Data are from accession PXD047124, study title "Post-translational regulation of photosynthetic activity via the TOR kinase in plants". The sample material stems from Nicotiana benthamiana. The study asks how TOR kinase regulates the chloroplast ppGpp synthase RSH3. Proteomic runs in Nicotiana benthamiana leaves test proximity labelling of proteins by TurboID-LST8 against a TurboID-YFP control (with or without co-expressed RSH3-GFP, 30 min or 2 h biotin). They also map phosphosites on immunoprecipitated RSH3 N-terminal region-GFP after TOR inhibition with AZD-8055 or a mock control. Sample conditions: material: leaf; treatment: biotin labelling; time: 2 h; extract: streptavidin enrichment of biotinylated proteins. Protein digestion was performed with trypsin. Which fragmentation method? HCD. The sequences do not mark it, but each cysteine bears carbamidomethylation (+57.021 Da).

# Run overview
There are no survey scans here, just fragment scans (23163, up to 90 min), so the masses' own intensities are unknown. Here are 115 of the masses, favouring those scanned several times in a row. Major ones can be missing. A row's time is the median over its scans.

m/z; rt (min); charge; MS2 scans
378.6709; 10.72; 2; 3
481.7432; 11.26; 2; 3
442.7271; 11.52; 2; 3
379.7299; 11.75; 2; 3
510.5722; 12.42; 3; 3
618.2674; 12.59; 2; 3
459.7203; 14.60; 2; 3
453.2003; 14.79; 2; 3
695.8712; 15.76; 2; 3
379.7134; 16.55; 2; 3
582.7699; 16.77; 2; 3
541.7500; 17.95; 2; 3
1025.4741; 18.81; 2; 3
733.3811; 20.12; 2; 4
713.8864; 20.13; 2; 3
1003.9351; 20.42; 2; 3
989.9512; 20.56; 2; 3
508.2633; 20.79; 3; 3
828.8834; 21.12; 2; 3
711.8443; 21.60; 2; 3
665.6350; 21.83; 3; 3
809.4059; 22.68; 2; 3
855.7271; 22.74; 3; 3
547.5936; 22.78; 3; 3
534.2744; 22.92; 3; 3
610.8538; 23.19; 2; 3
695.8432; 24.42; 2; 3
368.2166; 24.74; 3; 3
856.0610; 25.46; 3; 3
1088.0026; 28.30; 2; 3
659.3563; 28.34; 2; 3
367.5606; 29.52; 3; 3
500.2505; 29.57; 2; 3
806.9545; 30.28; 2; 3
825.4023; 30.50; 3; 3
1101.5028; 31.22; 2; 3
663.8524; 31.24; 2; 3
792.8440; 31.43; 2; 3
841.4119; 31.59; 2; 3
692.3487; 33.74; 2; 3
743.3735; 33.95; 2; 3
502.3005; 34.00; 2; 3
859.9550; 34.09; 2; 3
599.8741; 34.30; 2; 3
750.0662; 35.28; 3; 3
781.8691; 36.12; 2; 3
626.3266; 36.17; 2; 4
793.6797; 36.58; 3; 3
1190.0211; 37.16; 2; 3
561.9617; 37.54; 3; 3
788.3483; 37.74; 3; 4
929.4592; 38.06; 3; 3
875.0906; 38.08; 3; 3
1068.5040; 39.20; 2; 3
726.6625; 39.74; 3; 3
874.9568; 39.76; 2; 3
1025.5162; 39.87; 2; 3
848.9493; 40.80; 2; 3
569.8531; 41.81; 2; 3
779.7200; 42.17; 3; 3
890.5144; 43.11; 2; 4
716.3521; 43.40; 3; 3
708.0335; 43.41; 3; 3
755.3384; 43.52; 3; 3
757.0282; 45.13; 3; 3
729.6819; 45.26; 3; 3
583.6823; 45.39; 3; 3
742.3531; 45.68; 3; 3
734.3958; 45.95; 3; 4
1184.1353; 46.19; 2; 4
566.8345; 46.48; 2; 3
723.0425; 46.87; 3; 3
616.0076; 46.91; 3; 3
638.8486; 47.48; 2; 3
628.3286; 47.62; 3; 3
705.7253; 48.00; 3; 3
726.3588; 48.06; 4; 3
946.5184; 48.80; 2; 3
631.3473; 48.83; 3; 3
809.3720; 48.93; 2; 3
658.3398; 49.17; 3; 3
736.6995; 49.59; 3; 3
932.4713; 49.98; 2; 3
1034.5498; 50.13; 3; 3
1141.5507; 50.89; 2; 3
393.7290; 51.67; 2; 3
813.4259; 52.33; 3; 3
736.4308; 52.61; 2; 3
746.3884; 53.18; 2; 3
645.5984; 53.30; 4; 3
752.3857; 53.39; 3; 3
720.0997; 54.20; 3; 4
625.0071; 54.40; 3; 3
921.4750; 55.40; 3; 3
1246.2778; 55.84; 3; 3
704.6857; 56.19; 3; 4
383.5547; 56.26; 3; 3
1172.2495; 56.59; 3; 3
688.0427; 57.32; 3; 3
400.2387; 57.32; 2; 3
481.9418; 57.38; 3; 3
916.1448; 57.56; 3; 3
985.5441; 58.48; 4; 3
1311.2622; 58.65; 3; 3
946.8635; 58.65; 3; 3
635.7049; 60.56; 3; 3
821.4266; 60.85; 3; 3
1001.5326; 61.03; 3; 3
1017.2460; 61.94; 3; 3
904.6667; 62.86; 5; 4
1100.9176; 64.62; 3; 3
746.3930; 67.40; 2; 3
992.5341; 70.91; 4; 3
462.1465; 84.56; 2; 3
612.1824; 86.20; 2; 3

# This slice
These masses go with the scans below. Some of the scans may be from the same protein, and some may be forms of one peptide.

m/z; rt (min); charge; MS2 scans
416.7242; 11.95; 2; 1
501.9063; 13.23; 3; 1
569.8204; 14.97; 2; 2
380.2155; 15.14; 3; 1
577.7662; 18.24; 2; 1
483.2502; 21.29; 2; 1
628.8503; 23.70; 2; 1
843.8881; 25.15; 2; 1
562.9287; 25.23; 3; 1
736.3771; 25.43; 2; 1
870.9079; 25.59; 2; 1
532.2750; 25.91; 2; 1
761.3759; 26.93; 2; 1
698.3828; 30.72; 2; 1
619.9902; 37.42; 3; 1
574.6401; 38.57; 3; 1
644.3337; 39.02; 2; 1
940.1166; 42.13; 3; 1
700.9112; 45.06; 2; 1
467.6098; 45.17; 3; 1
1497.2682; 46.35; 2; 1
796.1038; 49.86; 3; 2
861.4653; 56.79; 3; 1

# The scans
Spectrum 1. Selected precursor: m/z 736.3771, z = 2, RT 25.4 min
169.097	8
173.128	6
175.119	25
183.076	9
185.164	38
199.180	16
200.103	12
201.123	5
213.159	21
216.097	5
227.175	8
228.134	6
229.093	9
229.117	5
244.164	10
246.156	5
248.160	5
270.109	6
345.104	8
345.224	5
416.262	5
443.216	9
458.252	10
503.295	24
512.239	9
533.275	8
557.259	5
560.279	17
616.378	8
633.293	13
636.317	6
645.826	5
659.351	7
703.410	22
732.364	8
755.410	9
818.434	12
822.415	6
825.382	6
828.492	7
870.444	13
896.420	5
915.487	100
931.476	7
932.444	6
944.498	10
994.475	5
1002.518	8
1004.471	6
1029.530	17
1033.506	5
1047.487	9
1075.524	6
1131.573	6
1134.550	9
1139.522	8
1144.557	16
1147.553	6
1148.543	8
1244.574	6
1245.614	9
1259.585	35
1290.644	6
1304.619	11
Leading candidate: VLDDNPDSISAAVR (very likely, 90%)
From: Dual specificity protein phosphatase 4 (LOC104243439, A0A1U7Y1B2, Nicotiana sylvestris)
Assigned peaks: 173.128: internal SI-CO, 175.119: y1, 185.164: a2, 201.123: internal SI, 213.159: b2, 229.117: internal LD, 345.104: internal DDN, 345.224: y3, 416.262: y4, 443.216: b4, 458.252: y9²⁺, 503.295: y5, 557.259: b5, 616.378: y6, 703.410: y7, 818.434: y8, 915.487: y9, 1029.530: y10, 1144.557: y11, 1259.585: y12

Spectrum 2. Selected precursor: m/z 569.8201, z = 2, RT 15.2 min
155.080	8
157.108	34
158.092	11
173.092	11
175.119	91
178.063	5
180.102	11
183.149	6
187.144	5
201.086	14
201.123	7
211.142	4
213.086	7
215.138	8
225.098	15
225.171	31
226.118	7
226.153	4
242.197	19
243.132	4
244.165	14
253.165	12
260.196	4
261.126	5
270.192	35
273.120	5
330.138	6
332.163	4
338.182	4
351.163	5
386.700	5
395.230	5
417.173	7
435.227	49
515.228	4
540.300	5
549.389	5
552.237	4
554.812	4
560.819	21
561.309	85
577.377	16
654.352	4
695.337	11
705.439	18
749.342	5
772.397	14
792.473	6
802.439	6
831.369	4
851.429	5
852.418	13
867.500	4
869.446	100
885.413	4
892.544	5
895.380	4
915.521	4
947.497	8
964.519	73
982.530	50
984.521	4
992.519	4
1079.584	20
Leading candidate: RLPPIQSGDR (near certain, 99%)
From: Small ribosomal subunit protein bS18c (rps18, Q3C1K7, Nicotiana sylvestris)
Assigned peaks: 157.108: y1-H2O, 158.092: y1-NH3, 175.119: y1, 183.149: internal LP-CO, 211.142: internal LP, 242.197: a2, 253.165: b2-NH3, 270.192: b2, 273.120: y2-NH3, 330.138: y3-NH3, 386.700: y7²⁺, 417.173: y4-NH3, 435.227: y8²⁺, 549.389: a5, 560.819: parent-H2O²⁺, 561.309: parent-NH3²⁺, 577.377: b5, 705.439: b6, 772.397: y7, 792.473: b7, 851.429: y8-H2O, 852.418: y8-NH3, 869.446: y8, 947.497: b9-NH3, 964.519: b9, 982.530: y9

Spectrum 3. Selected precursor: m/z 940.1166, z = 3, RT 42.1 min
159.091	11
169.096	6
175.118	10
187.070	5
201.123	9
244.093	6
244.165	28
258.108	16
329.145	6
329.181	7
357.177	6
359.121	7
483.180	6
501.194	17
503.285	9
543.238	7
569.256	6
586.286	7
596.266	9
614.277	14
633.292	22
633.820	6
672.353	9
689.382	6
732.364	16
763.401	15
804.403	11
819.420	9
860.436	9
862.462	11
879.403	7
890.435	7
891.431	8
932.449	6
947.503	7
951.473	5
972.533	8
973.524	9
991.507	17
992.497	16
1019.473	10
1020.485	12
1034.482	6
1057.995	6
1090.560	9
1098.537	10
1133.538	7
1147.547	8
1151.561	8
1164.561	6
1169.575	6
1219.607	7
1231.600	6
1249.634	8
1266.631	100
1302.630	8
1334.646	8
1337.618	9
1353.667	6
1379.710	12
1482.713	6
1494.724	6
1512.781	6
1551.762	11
Leading candidate: KTVDDIFSSGTGEFDEVEVYENIPK (very likely, 90%)
From: Protein TIC110, chloroplastic (LOC104236906, A0A1U7XRZ6, Nicotiana sylvestris)
Assigned peaks: 244.165: y2, 357.177: internal ENI, 672.353: b6, 732.364: y12-H2O²⁺, 763.401: y6, 819.420: b7, 862.462: y7, 991.507: y8, 1019.473: b19-H2O²⁺, 1090.560: y9, 1133.538: b11-H2O, 1151.561: b11, 1219.607: y10, 1334.646: y11, 1337.618: b13

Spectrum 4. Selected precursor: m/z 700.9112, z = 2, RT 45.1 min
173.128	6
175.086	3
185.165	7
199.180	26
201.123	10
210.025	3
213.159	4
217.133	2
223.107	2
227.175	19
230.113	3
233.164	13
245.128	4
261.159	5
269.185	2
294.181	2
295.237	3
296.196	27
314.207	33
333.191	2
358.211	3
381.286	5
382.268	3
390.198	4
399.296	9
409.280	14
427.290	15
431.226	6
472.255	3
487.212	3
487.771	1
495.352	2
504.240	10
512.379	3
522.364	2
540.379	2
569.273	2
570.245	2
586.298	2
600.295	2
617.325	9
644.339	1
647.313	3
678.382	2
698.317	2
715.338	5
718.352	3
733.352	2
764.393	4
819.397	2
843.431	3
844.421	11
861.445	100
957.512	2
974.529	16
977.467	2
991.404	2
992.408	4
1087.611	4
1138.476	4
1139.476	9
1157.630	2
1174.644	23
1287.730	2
Leading candidate: ILSLLPFLNNEK (near certain, 99%)
From: Small ribosomal subunit protein bS18c (rps18, Q3C1K7, Nicotiana sylvestris)
Assigned peaks: 173.128: internal LS-CO, 199.180: a2, 201.123: internal LS, 217.133: internal PF-CO, 227.175: b2, 233.164: internal FL-CO, 245.128: internal PF, 261.159: internal FL, 296.196: b3-H2O, 314.207: b3, 358.211: internal LPF, 390.198: y3, 399.296: a4, 409.280: b4-H2O, 427.290: b4, 431.226: y7²⁺, 472.255: internal PFLN, 487.212: y4-NH3, 487.771: y8²⁺, 504.240: y4, 512.379: a5, 522.364: b5-H2O, 540.379: b5, 586.298: internal PFLNN, 600.295: y5-NH3, 617.325: y5, 715.338: internal PFLNNE, 764.393: y6, 843.431: y7-H2O, 844.421: y7-NH3, 861.445: y7, 974.529: y8, 1087.611: y9, 1174.644: y10, 1287.730: y11

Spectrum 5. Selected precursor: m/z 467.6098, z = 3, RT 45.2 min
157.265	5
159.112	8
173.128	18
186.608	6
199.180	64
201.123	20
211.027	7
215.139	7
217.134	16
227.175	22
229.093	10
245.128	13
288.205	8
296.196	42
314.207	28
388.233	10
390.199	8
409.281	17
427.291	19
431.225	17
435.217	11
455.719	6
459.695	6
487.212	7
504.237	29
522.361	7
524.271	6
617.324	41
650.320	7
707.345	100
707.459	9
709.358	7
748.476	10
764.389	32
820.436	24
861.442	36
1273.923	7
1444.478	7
The same neutral mass as scan 4, in a different charge state and at about the same time. The peaks in common include that scan's b3, b4, y3, y4, y5, y6, y7 and y7²⁺.
Leading candidate: ILSLLPFLNNEK (near certain, 99%)
From: Small ribosomal subunit protein bS18c (rps18, Q3C1K7, Nicotiana sylvestris)
Assigned peaks: 173.128: internal LS-CO, 199.180: a2, 201.123: internal LS, 217.134: internal PF-CO, 227.175: b2, 229.093: internal NN, 245.128: internal PF, 296.196: b3-H2O, 314.207: b3, 390.199: y3, 409.281: b4-H2O, 427.291: b4, 431.225: y7²⁺, 487.212: y4-NH3, 504.237: y4, 522.361: b5-H2O, 617.324: y5, 764.389: y6, 861.442: y7

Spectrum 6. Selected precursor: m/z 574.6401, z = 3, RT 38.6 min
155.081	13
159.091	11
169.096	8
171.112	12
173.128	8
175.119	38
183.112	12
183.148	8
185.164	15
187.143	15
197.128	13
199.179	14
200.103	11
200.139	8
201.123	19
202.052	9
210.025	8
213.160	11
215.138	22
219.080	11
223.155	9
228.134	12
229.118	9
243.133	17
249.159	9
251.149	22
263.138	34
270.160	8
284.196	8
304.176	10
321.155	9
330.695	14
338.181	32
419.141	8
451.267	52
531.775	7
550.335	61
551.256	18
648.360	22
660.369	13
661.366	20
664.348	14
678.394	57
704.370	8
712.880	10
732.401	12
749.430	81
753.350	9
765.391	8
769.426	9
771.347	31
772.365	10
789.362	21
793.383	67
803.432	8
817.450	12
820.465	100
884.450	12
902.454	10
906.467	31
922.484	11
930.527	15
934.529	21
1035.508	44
Leading candidate: LGLSSDESIAAQVLYR (near certain, 99%)
From: a variant or close relative of Translocase of chloroplast 159, chloroplastic-like (LOC142161645, A0AC58TTH2, Nicotiana tabacum)
Assigned peaks: 171.112: b2, 173.128: internal LS-CO, 175.119: y1, 183.112: internal LS-H2O, 185.164: internal VL-CO, 200.103: internal AQ, 200.139: internal QV-CO, 201.123: internal LS, 213.160: internal VL, 228.134: internal QV, 284.196: b3, 321.155: y2-NH3, 338.181: y2, 419.141: internal SSDE, 451.267: y3, 550.335: y4, 661.366: y5-NH3, 678.394: y5, 732.401: y6-NH3, 749.430: y6, 771.347: b8-H2O, 789.362: b8, 803.432: y7-NH3, 820.465: y7, 902.454: b9

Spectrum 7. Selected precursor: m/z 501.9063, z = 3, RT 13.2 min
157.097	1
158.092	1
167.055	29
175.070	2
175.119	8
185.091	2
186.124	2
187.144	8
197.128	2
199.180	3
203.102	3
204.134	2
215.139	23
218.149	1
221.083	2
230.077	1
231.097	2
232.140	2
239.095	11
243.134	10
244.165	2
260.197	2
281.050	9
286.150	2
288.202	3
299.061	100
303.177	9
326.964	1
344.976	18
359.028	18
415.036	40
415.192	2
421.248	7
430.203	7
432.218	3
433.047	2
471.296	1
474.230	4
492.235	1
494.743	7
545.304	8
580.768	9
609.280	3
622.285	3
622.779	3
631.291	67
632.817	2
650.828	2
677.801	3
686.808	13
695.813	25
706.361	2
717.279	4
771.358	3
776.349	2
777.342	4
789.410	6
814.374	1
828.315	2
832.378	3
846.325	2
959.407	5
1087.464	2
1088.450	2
Leading candidate: LETGDRDGDIEQR (near certain, 99%)
From: Protein TIC110, chloroplastic (LOC104236906, A0A1U7XRZ6, Nicotiana sylvestris)
Assigned peaks: 158.092: y1-NH3, 175.119: y1, 215.139: a2, 243.134: b2, 286.150: y2-NH3, 303.177: y2, 415.192: y3-NH3, 430.203: internal TGDR, 432.218: y3, 494.743: y8²⁺, 545.304: y4, 580.768: y10²⁺, 622.285: y11-H2O²⁺, 622.779: y11-NH3²⁺, 631.291: y11²⁺, 686.808: y12-H2O²⁺, 695.813: y12²⁺, 814.374: y7-H2O, 832.378: y7, 959.407: b9

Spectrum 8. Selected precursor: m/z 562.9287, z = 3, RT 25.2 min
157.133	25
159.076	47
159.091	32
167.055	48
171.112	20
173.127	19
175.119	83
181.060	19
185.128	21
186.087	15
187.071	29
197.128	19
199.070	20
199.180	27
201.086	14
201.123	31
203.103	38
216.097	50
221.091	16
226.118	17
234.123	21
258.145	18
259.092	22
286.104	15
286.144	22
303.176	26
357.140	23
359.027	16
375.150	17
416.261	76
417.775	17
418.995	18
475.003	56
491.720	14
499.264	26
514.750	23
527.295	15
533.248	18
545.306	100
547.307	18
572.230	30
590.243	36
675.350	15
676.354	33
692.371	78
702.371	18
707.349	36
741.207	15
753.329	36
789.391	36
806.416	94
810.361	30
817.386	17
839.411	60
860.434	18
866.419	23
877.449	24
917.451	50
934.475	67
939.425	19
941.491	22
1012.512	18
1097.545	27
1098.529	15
Leading candidate: SQSDTAYGANFELQR (near certain, 99%)
From: Translocase of chloroplast 159, chloroplastic-like (LOC142161645, A0AC58TTH2, Nicotiana tabacum)
Assigned peaks: 175.119: y1, 186.087: internal AN, 199.070: b2-NH3, 216.097: b2, 221.091: internal YG, 286.104: b3-NH3, 303.176: y2, 375.150: internal SDTA, 416.261: y3, 527.295: y4-H2O, 545.306: y4, 572.230: b6-H2O, 590.243: b6, 675.350: y5-NH3, 692.371: y5, 789.391: y6-NH3, 806.416: y6, 860.434: y7-NH3, 877.449: y7, 917.451: y8-NH3, 934.475: y8, 1097.545: y9

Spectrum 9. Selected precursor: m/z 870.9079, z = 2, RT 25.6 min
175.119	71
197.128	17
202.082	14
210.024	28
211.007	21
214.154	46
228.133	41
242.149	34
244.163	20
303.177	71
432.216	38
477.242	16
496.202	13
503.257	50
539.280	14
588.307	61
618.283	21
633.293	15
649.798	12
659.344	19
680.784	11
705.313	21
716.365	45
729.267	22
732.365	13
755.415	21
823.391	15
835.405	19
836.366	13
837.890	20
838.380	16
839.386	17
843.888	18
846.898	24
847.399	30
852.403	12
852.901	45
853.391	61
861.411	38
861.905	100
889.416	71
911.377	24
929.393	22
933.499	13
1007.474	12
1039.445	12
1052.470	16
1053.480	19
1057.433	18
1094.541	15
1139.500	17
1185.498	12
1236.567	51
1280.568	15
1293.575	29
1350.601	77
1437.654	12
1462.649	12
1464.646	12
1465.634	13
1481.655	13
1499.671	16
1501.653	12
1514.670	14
Leading candidate: QISNLQQSISDAEQR + an aluminium ion in place of three protons (+23.958 Da) (site open) (very likely, 90%)
From: Keratin, type II cytoskeletal 1 (KRT1, P04264, Homo sapiens) (or a close relative), a common contaminant
Assigned peaks: 175.119: y1, 214.154: a2, 242.149: b2, 303.177: y2, 432.216: y3, 503.257: y4, 539.280: b5-NH3, 649.798: y11²⁺, 729.267: y6, 861.905: parent-H2O²⁺, 911.377: y8-H2O, 929.393: y8, 1039.445: y9-H2O, 1057.433: y9, 1185.498: y10, 1280.568: y11-H2O, 1481.655: y13-H2O, 1499.671: y13

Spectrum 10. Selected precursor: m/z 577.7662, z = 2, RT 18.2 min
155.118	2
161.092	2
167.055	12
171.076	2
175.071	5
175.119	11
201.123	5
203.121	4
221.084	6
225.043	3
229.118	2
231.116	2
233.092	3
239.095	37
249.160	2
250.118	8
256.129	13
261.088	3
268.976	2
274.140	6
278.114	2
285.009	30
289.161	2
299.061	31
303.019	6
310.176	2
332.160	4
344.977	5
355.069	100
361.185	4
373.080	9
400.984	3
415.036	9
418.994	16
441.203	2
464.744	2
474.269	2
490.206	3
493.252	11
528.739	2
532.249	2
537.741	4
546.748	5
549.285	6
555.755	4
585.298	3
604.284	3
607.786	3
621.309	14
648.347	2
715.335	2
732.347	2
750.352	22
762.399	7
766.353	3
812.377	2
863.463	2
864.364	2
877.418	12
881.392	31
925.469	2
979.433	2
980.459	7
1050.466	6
Leading candidate: SSVMEQGFNR (near certain, 99%)
From: Translocase of chloroplast 159, chloroplastic-like (LOC142161645, A0AC58TTH2, Nicotiana tabacum)
Assigned peaks: 175.071: b2, 175.119: y1, 256.129: b3-H2O, 274.140: b3, 289.161: y2, 441.203: y7²⁺, 493.252: y4, 604.284: y5-NH3, 621.309: y5, 732.347: y6-H2O, 750.352: y6, 864.364: y7-NH3, 881.392: y7, 980.459: y8, 1050.466: y9-NH3

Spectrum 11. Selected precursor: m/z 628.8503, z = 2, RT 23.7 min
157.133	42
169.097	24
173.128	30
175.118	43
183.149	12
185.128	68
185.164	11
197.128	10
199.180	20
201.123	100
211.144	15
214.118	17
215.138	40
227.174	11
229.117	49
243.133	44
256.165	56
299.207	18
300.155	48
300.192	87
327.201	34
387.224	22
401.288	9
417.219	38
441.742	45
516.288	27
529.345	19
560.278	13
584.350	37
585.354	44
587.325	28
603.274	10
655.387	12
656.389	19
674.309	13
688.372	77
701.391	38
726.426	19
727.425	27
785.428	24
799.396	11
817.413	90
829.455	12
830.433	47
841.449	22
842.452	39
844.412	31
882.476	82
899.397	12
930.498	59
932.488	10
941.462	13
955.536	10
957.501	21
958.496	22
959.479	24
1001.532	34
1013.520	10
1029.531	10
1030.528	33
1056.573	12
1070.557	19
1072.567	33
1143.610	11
Leading candidate: LAAALETAVGQGR (near certain, 99%)
From: Protein TIC110, chloroplastic (LOC104236906, A0A1U7XRZ6, Nicotiana sylvestris)
Assigned peaks: 157.133: a2, 175.118: y1, 185.128: b2, 214.118: internal AAA, 256.165: b3, 299.207: a4, 327.201: b4, 417.219: y4, 516.288: y5, 587.325: y6, 688.372: y7, 799.396: y8-H2O, 817.413: y8, 930.498: y9, 1001.532: y10, 1072.567: y11, 1143.610: y12
Probable co-eluting peptide: DLAQEGNEIIR (2+), giving 229.117: b2, 300.155: b3, 401.288: y3, 701.391: y6, 830.433: y7, 958.496: y8, 1029.531: y9

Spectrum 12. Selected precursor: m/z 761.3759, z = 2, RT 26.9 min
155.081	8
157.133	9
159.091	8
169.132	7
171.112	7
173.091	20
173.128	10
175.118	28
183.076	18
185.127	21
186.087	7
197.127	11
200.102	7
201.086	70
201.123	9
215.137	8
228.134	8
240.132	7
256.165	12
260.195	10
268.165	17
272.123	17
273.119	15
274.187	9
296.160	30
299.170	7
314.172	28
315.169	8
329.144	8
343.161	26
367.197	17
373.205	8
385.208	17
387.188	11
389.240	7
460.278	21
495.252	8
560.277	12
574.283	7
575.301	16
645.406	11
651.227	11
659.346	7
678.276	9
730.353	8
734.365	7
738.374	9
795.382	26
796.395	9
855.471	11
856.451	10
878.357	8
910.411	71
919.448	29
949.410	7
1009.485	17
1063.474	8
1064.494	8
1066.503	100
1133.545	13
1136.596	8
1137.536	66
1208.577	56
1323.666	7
Leading candidate: EAIAAGVDGYDAEIK (near certain, 99%)
From: Protein TIC110, chloroplastic (LOC104236906, A0A1U7XRZ6, Nicotiana sylvestris)
Assigned peaks: 157.133: internal AI-CO, 173.091: a2, 183.076: b2-H2O, 185.127: internal AI, 200.102: internal AAG, 201.086: b2, 228.134: internal AGV, 256.165: internal AIA, 260.195: y2, 272.123: internal GVD, 296.160: b3-H2O, 299.170: internal AAGV, 314.172: b3, 329.144: internal GVDG, 343.161: internal AGVD, 367.197: b4-H2O, 385.208: b4, 389.240: y3, 460.278: y4, 495.252: b6-H2O, 560.277: y11-H2O²⁺, 575.301: y5, 738.374: y6, 795.382: y7, 910.411: y8, 1009.485: y9, 1066.503: y10, 1137.536: y11, 1208.577: y12

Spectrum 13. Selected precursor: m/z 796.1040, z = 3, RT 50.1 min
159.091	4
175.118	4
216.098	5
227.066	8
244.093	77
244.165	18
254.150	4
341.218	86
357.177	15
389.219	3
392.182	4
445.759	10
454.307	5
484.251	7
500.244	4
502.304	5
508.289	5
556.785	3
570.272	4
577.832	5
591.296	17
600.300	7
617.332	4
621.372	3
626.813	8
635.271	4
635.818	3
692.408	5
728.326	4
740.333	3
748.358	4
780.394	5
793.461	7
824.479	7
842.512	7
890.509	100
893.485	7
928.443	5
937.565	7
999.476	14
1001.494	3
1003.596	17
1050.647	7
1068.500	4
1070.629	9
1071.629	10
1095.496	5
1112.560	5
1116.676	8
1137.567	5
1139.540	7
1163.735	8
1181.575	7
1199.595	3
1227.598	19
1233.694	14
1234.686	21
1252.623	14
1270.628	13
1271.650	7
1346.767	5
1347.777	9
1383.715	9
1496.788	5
Leading candidate: TSSSDHLSLALSAIIPTAIGIYR (near certain, 99%)
From: Translocase of chloroplast 159, chloroplastic-like (LOC142161645, A0AC58TTH2, Nicotiana tabacum)
Assigned peaks: 175.118: y1, 445.759: y8²⁺, 500.244: b10²⁺, 502.304: y9²⁺, 508.289: y4, 556.785: b11²⁺, 591.296: b12-H2O²⁺, 600.300: b12²⁺, 621.372: y5, 626.813: b13-H2O²⁺, 635.818: b13²⁺, 692.408: y6, 728.326: b7, 793.461: y7, 890.509: y8, 928.443: b9, 999.476: b10, 1003.596: y9, 1112.560: b11, 1116.676: y10, 1181.575: b12-H2O, 1199.595: b12, 1252.623: b13-H2O, 1270.628: b13, 1383.715: b14, 1496.788: b15
Probable co-eluting peptide: DQIYDIFQLLPPK (2+), giving 244.093: b2, 244.165: y2, 341.218: y3, 357.177: b3, 454.307: y4, 635.271: b5, 748.358: b6, 842.512: y7, 1070.629: y9, 1233.694: y10, 1346.767: y11

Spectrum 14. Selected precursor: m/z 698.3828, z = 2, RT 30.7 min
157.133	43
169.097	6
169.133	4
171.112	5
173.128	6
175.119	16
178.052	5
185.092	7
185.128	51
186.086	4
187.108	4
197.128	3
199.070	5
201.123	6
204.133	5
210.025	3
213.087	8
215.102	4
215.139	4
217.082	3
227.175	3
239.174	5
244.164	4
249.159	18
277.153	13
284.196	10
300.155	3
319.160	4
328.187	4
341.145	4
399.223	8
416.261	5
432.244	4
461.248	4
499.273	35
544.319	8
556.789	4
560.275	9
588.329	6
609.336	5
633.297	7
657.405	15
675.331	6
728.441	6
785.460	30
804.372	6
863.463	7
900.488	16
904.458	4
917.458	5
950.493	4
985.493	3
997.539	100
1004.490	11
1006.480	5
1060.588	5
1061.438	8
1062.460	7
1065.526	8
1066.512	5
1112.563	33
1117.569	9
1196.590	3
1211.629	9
Leading candidate: ALVDPDGALQQIR (near certain, 99%)
From: Zeta-carotene desaturase (LOC104239912, A0A1U7XTJ9, Nicotiana sylvestris)
Assigned peaks: 157.133: a2, 175.119: y1, 185.092: internal DP-CO, 185.128: b2, 187.108: internal VD-CO, 213.087: internal DP, 215.102: internal VD, 284.196: b3, 328.187: internal LVD, 341.145: internal PDGA, 399.223: b4, 416.261: y3, 499.273: y9²⁺, 544.319: y4, 556.789: y10²⁺, 657.405: y5, 728.441: y6, 785.460: y7, 900.488: y8, 997.539: y9, 1112.563: y10, 1211.629: y11
Probable co-eluting peptide: IYLSLEGVDQEK (2+), giving 277.153: b2, 675.331: y6, 804.372: y7, 917.458: y8, 1004.490: y9, 1117.569: y10

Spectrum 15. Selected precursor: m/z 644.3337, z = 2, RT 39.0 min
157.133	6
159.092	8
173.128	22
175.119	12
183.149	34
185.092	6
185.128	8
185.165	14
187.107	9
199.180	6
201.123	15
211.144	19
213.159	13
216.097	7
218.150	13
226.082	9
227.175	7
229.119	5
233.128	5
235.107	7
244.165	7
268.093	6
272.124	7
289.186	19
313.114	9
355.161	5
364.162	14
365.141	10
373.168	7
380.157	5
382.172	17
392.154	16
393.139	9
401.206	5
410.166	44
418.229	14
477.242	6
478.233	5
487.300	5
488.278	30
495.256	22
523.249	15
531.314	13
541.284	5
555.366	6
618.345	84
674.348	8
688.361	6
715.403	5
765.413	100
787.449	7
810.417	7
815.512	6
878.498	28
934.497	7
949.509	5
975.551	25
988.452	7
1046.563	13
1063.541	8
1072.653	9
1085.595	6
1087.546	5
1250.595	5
Leading candidate: (pyro)-QNSPLFSLEAAK (near certain, 99%)
From: Translocase of chloroplast 159, chloroplastic-like (LOC142161645, A0AC58TTH2, Nicotiana tabacum)
Assigned peaks: 183.149: internal PL-CO, 185.092: internal SP, 201.123: y2-NH3, 211.144: internal PL, 218.150: y2, 226.082: b2, 235.107: internal FS, 272.124: internal EAA, 289.186: y3, 313.114: b3, 382.172: a4, 392.154: b4-H2O, 393.139: b4-NH3, 401.206: y4-NH3, 410.166: b4, 418.229: y4, 488.278: y9²⁺, 495.256: a5, 523.249: b5, 531.314: y5, 618.345: y6, 765.413: y7, 878.498: y8, 975.551: y9

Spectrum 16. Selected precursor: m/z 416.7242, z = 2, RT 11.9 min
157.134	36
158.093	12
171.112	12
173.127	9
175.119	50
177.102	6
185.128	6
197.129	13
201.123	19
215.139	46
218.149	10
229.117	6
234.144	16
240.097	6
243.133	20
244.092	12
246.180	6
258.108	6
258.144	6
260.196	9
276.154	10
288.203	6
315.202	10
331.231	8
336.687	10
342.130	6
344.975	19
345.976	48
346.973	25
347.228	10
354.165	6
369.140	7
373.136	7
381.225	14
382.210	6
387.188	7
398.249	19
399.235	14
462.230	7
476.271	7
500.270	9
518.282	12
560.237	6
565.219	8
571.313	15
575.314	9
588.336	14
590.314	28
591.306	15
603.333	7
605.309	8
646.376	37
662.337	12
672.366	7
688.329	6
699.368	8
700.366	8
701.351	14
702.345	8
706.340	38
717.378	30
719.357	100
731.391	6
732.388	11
Leading candidate: IENELSK (toss-up, 45%) or LGADETVK (long shot, 35%)
The evidence is split between these peptides.
Assigned peaks (best match): 215.139: a2, 234.144: y2, 243.133: b2, 347.228: y3, 373.136: internal ENE, 476.271: y4, 590.314: y5, 701.351: y6-H2O, 719.357: y6

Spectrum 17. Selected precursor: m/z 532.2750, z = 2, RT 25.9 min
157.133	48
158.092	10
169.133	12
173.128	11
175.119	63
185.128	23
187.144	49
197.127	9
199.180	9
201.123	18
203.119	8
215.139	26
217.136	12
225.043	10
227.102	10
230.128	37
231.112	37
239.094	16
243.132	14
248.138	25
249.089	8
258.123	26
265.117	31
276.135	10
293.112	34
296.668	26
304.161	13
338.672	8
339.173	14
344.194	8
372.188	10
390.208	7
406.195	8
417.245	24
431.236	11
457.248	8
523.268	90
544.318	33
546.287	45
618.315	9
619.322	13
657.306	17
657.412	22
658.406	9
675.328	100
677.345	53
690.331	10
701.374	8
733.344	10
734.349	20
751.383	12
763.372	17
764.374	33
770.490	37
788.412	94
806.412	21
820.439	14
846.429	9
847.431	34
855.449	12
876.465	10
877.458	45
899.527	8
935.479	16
Leading candidate: QFIEELER (near certain, 99%)
From: Translocase of chloroplast 159, chloroplastic-like (LOC142161645, A0AC58TTH2, Nicotiana tabacum)
Assigned peaks: 158.092: y1-NH3, 175.119: y1, 248.138: a2, 258.123: b2-H2O, 276.135: b2, 304.161: y2, 372.188: b3-NH3, 417.245: y3, 523.268: parent-H2O²⁺, 546.287: y4, 675.328: y5, 788.412: y6, 935.479: y7
Probable co-eluting peptide: YELLLQQR (2+), giving 293.112: b2, 406.195: b3, 431.236: y3, 544.318: y4, 770.490: y6, 899.527: y7

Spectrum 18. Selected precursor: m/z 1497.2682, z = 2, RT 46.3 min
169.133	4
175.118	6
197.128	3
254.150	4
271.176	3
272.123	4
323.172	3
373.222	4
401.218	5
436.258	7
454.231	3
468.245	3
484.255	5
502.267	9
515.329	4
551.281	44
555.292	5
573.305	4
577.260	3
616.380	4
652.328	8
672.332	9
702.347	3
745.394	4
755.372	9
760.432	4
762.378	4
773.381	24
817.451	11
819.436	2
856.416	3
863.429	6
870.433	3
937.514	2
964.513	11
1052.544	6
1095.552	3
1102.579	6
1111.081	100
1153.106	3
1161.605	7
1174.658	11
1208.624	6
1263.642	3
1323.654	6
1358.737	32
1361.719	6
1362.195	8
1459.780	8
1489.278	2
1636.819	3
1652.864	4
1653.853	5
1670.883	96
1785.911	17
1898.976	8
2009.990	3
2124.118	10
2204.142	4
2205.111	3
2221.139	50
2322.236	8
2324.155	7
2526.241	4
Leading candidate: AEAPVGFTPPQLDPNTPSPIFGGSTGGLLR (near certain, 99%)
From: Photosystem I reaction center subunit II, chloroplastic (psaD, P29302, Nicotiana sylvestris)
Assigned peaks: 169.133: internal PV-CO, 175.118: y1, 197.128: internal PV, 254.150: internal PVG, 271.176: y2-NH3, 272.123: b3, 323.172: internal PPQ, 401.218: internal PVGF, 454.231: internal PQLD, 468.245: b5, 502.267: internal PVGFT, 515.329: y5, 551.281: internal PPQLD, 616.380: y6, 672.332: b7, 755.372: b8-H2O, 760.432: y8, 773.381: b8, 817.451: y9, 870.433: b9, 964.513: y10, 1095.552: b11, 1102.579: y22-NH3²⁺, 1111.081: y22²⁺, 1153.106: y23-NH3²⁺, 1161.605: y23²⁺, 1174.658: y12, 1208.624: b12, 1263.642: y25²⁺, 1323.654: b13, 1358.737: y14, 1361.719: y27²⁺, 1459.780: y15, 1652.864: y17-H2O, 1653.853: y17-NH3, 1670.883: y17, 1785.911: y18, 1898.976: y19, 2124.118: y21, 2204.142: y22-NH3, 2221.139: y22, 2322.236: y23

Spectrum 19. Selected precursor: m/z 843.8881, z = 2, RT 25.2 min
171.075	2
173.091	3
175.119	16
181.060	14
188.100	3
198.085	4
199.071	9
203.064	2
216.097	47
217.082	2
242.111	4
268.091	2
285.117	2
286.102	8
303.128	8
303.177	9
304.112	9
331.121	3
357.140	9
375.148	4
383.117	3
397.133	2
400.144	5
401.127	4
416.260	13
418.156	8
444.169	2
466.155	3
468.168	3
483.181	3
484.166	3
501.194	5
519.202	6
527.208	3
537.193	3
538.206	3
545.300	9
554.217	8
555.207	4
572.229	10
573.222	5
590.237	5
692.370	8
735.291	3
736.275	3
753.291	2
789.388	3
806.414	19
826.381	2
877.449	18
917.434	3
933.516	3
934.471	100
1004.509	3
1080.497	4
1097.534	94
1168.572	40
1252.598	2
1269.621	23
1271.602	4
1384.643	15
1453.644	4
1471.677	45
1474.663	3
Same neutral mass as scan 8, in a different charge state and at about the same time. The peaks in common include scan 8's y2, y3, y4, y5, y6, y7, y8 and y9.
Leading candidate: SQSDTAYGANFELQR (near certain, 99%)
From: Translocase of chloroplast 159, chloroplastic-like (LOC142161645, A0AC58TTH2, Nicotiana tabacum)
Assigned peaks: 173.091: internal TA, 175.119: y1, 188.100: a2, 198.085: b2-H2O, 199.071: b2-NH3, 203.064: internal SD, 216.097: b2, 217.082: internal DT, 285.117: b3-H2O, 286.102: b3-NH3, 303.128: b3, 303.177: y2, 304.112: internal SDT, 331.121: internal QSD, 375.148: internal SDTA, 400.144: b4-H2O, 401.127: b4-NH3, 416.260: y3, 418.156: b4, 501.194: b5-H2O, 519.202: b5, 545.300: y4, 572.229: b6-H2O, 590.237: b6, 692.370: y5, 735.291: b7-H2O, 736.275: b7-NH3, 789.388: y6-NH3, 806.414: y6, 877.449: y7, 934.471: y8, 1080.497: y9-NH3, 1097.534: y9, 1168.572: y10, 1252.598: y11-NH3, 1269.621: y11, 1384.643: y12, 1471.677: y13

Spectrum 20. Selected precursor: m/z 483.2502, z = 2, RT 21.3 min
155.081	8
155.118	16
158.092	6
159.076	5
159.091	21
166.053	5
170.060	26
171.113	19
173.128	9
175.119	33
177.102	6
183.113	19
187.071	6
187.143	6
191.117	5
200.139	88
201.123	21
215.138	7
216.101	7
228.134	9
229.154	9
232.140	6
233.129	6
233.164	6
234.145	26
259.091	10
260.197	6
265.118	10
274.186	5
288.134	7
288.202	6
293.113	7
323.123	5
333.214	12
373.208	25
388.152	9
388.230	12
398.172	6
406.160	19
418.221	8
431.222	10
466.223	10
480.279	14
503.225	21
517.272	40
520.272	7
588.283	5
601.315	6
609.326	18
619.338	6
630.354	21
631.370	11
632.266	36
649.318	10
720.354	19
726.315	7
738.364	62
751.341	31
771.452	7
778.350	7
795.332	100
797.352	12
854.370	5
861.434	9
Leading candidate: NIEEFVSK (near certain, 99%)
From: Glycosyltransferase (LOC104231869, A0A1U7X8H1, Nicotiana sylvestris)
Assigned peaks: 200.139: a2, 228.134: b2, 234.145: y2, 333.214: y3, 388.152: internal EEF-H2O, 406.160: internal EEF, 480.279: y4, 609.326: y5, 720.354: y6-H2O, 738.364: y6

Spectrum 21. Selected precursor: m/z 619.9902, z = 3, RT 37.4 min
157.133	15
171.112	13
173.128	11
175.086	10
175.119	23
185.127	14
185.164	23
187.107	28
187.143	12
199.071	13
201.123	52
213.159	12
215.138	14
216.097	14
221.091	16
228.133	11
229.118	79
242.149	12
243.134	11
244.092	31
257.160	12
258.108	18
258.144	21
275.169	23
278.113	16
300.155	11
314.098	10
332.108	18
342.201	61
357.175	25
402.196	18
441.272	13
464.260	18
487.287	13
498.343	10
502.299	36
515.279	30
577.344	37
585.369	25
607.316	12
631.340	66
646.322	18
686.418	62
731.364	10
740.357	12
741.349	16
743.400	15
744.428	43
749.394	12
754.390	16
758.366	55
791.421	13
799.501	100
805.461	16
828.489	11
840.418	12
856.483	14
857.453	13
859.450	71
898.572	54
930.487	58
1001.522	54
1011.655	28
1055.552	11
Leading candidate: VSTNIQDVAADIENIQK (near certain, 99%)
From: Sorbitol dehydrogenase (LOC104248046, A0A1U7YKM8, Nicotiana sylvestris)
Assigned peaks: 187.107: b2, 242.149: internal VAA, 257.160: y2-H2O, 258.108: internal AAD, 258.144: y2-NH3, 275.169: y2, 300.155: internal ADI, 357.175: internal IQD, 402.196: b4, 487.287: a5, 502.299: y4, 515.279: b5, 631.340: y5, 740.357: b7-H2O, 741.349: b7-NH3, 744.428: y6, 758.366: b7, 840.418: b8-NH3, 859.450: y7, 930.487: y8, 1001.522: y9
Probable co-eluting peptide: VELVITSPLLR (2+), giving 175.119: y1, 229.118: b2, 342.201: b3, 441.272: b4, 585.369: y5, 686.418: y6, 799.501: y7, 898.572: y8, 1011.655: y9

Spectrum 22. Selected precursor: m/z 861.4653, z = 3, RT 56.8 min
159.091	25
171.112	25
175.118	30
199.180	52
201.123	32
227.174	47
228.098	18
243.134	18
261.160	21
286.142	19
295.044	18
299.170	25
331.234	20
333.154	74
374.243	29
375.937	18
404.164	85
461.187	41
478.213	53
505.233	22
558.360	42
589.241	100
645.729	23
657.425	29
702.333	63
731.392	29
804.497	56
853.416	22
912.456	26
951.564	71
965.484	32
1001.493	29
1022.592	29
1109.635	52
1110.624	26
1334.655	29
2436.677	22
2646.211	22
Leading candidate: ILFLDEPTTGLDSASAFFVVQALK (very likely, 90%)
From: ABC transporter G family member 15-like isoform X1 (LOC104249071, A0A1U7YP34, Nicotiana sylvestris)
Assigned peaks: 199.180: a2, 227.174: b2, 286.142: internal GLD, 299.170: internal VQA, 331.234: y3, 374.243: b3, 558.360: y5, 657.425: y6, 731.392: b6, 804.497: y7, 951.564: y8, 1022.592: y9, 1109.635: y10

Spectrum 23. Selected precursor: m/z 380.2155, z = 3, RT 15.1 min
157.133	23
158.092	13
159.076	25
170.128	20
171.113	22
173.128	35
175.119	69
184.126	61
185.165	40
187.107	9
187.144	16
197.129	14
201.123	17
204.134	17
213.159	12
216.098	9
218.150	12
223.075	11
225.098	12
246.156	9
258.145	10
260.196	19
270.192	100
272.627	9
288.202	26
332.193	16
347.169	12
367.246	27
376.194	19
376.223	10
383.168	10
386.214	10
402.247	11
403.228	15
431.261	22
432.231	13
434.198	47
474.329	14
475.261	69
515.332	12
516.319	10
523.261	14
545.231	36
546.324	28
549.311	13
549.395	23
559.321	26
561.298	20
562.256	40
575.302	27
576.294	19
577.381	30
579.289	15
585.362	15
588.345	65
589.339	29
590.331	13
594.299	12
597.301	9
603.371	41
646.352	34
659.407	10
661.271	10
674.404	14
The same neutral mass as scan 2, at another charge and at about the same time. Recurring here: scan 2's b2, b5 and y1.
Leading candidate: RLPPIQSGDR (near certain, 99%)
From: Small ribosomal subunit protein bS18c (rps18, Q3C1K7, Nicotiana sylvestris)
Assigned peaks: 158.092: y1-NH3, 175.119: y1, 184.126: b3²⁺, 270.192: b2, 272.627: y5-H2O²⁺, 347.169: y3, 367.246: b3, 434.198: y4, 545.231: y5-NH3, 562.256: y5, 577.381: b5

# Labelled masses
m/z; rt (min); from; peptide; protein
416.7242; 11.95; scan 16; IENELSK (only a guess); -
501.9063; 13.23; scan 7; LETGDRDGDIEQR; Protein TIC110, chloroplastic (A0A1U7XRZ6)
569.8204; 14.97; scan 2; RLPPIQSGDR; rps18
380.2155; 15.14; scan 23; RLPPIQSGDR; rps18
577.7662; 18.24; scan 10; SSVMEQGFNR; Translocase of chloroplast 159, chloroplastic-like (A0AC58TTH2)
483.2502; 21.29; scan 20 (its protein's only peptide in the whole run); NIEEFVSK; Glycosyltransferase (A0A1U7X8H1) (rests on one peptide)
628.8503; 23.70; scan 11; LAAALETAVGQGR; Protein TIC110, chloroplastic (A0A1U7XRZ6)
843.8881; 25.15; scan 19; SQSDTAYGANFELQR; Translocase of chloroplast 159, chloroplastic-like (A0AC58TTH2)
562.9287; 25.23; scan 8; SQSDTAYGANFELQR; Translocase of chloroplast 159, chloroplastic-like (A0AC58TTH2)
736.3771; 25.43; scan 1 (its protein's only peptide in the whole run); VLDDNPDSISAAVR; Dual specificity protein phosphatase 4 (A0A1U7Y1B2) (rests on one peptide)
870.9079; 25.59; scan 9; QISNLQQSISDAEQR and an aluminium ion in place of three protons (+23.958 Da), position not fixed by the fragments; KRT1 of Homo sapiens (or a close relative), a contaminant
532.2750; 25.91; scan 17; QFIEELER; Translocase of chloroplast 159, chloroplastic-like (A0AC58TTH2)
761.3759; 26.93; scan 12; EAIAAGVDGYDAEIK; Protein TIC110, chloroplastic (A0A1U7XRZ6)
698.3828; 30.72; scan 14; ALVDPDGALQQIR; Zeta-carotene desaturase (A0A1U7XTJ9)
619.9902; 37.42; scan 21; VSTNIQDVAADIENIQK; Sorbitol dehydrogenase (A0A1U7YKM8)
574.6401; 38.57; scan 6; LGLSSDESIAAQVLYR; a variant or close relative of Translocase of chloroplast 159, chloroplastic-like (A0AC58TTH2)
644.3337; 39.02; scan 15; (pyro)-QNSPLFSLEAAK; Translocase of chloroplast 159, chloroplastic-like (A0AC58TTH2)
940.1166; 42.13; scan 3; KTVDDIFSSGTGEFDEVEVYENIPK; Protein TIC110, chloroplastic (A0A1U7XRZ6)
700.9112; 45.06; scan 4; ILSLLPFLNNEK; rps18
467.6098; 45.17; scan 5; ILSLLPFLNNEK; rps18
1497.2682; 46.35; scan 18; AEAPVGFTPPQLDPNTPSPIFGGSTGGLLR; psaD
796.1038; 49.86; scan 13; TSSSDHLSLALSAIIPTAIGIYR; Translocase of chloroplast 159, chloroplastic-like (A0AC58TTH2)
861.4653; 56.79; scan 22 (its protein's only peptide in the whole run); ILFLDEPTTGLDSASAFFVVQALK; ABC transporter G family member 15-like isoform X1 (A0A1U7YP34) (rests on one peptide)

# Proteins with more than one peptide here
- Scans 2, 4, 5 and 23: 2 peptides of Small ribosomal subunit protein bS18c (rps18, Q3C1K7, Nicotiana sylvestris). These scans cover residues 18-27 and 71-82 of its 101 residues.
- Scans 3, 7, 11 and 12: 4 peptides of Protein TIC110, chloroplastic (LOC104236906, A0A1U7XRZ6, Nicotiana sylvestris). These scans cover residues 116-128, 442-456, 695-707 and 738-762 of its 882 residues.
- Scans 6, 8, 10, 13, 15, 17 and 19: 6 peptides of Translocase of chloroplast 159, chloroplastic-like (LOC142161645, A0AC58TTH2, Nicotiana tabacum) or of its close relatives.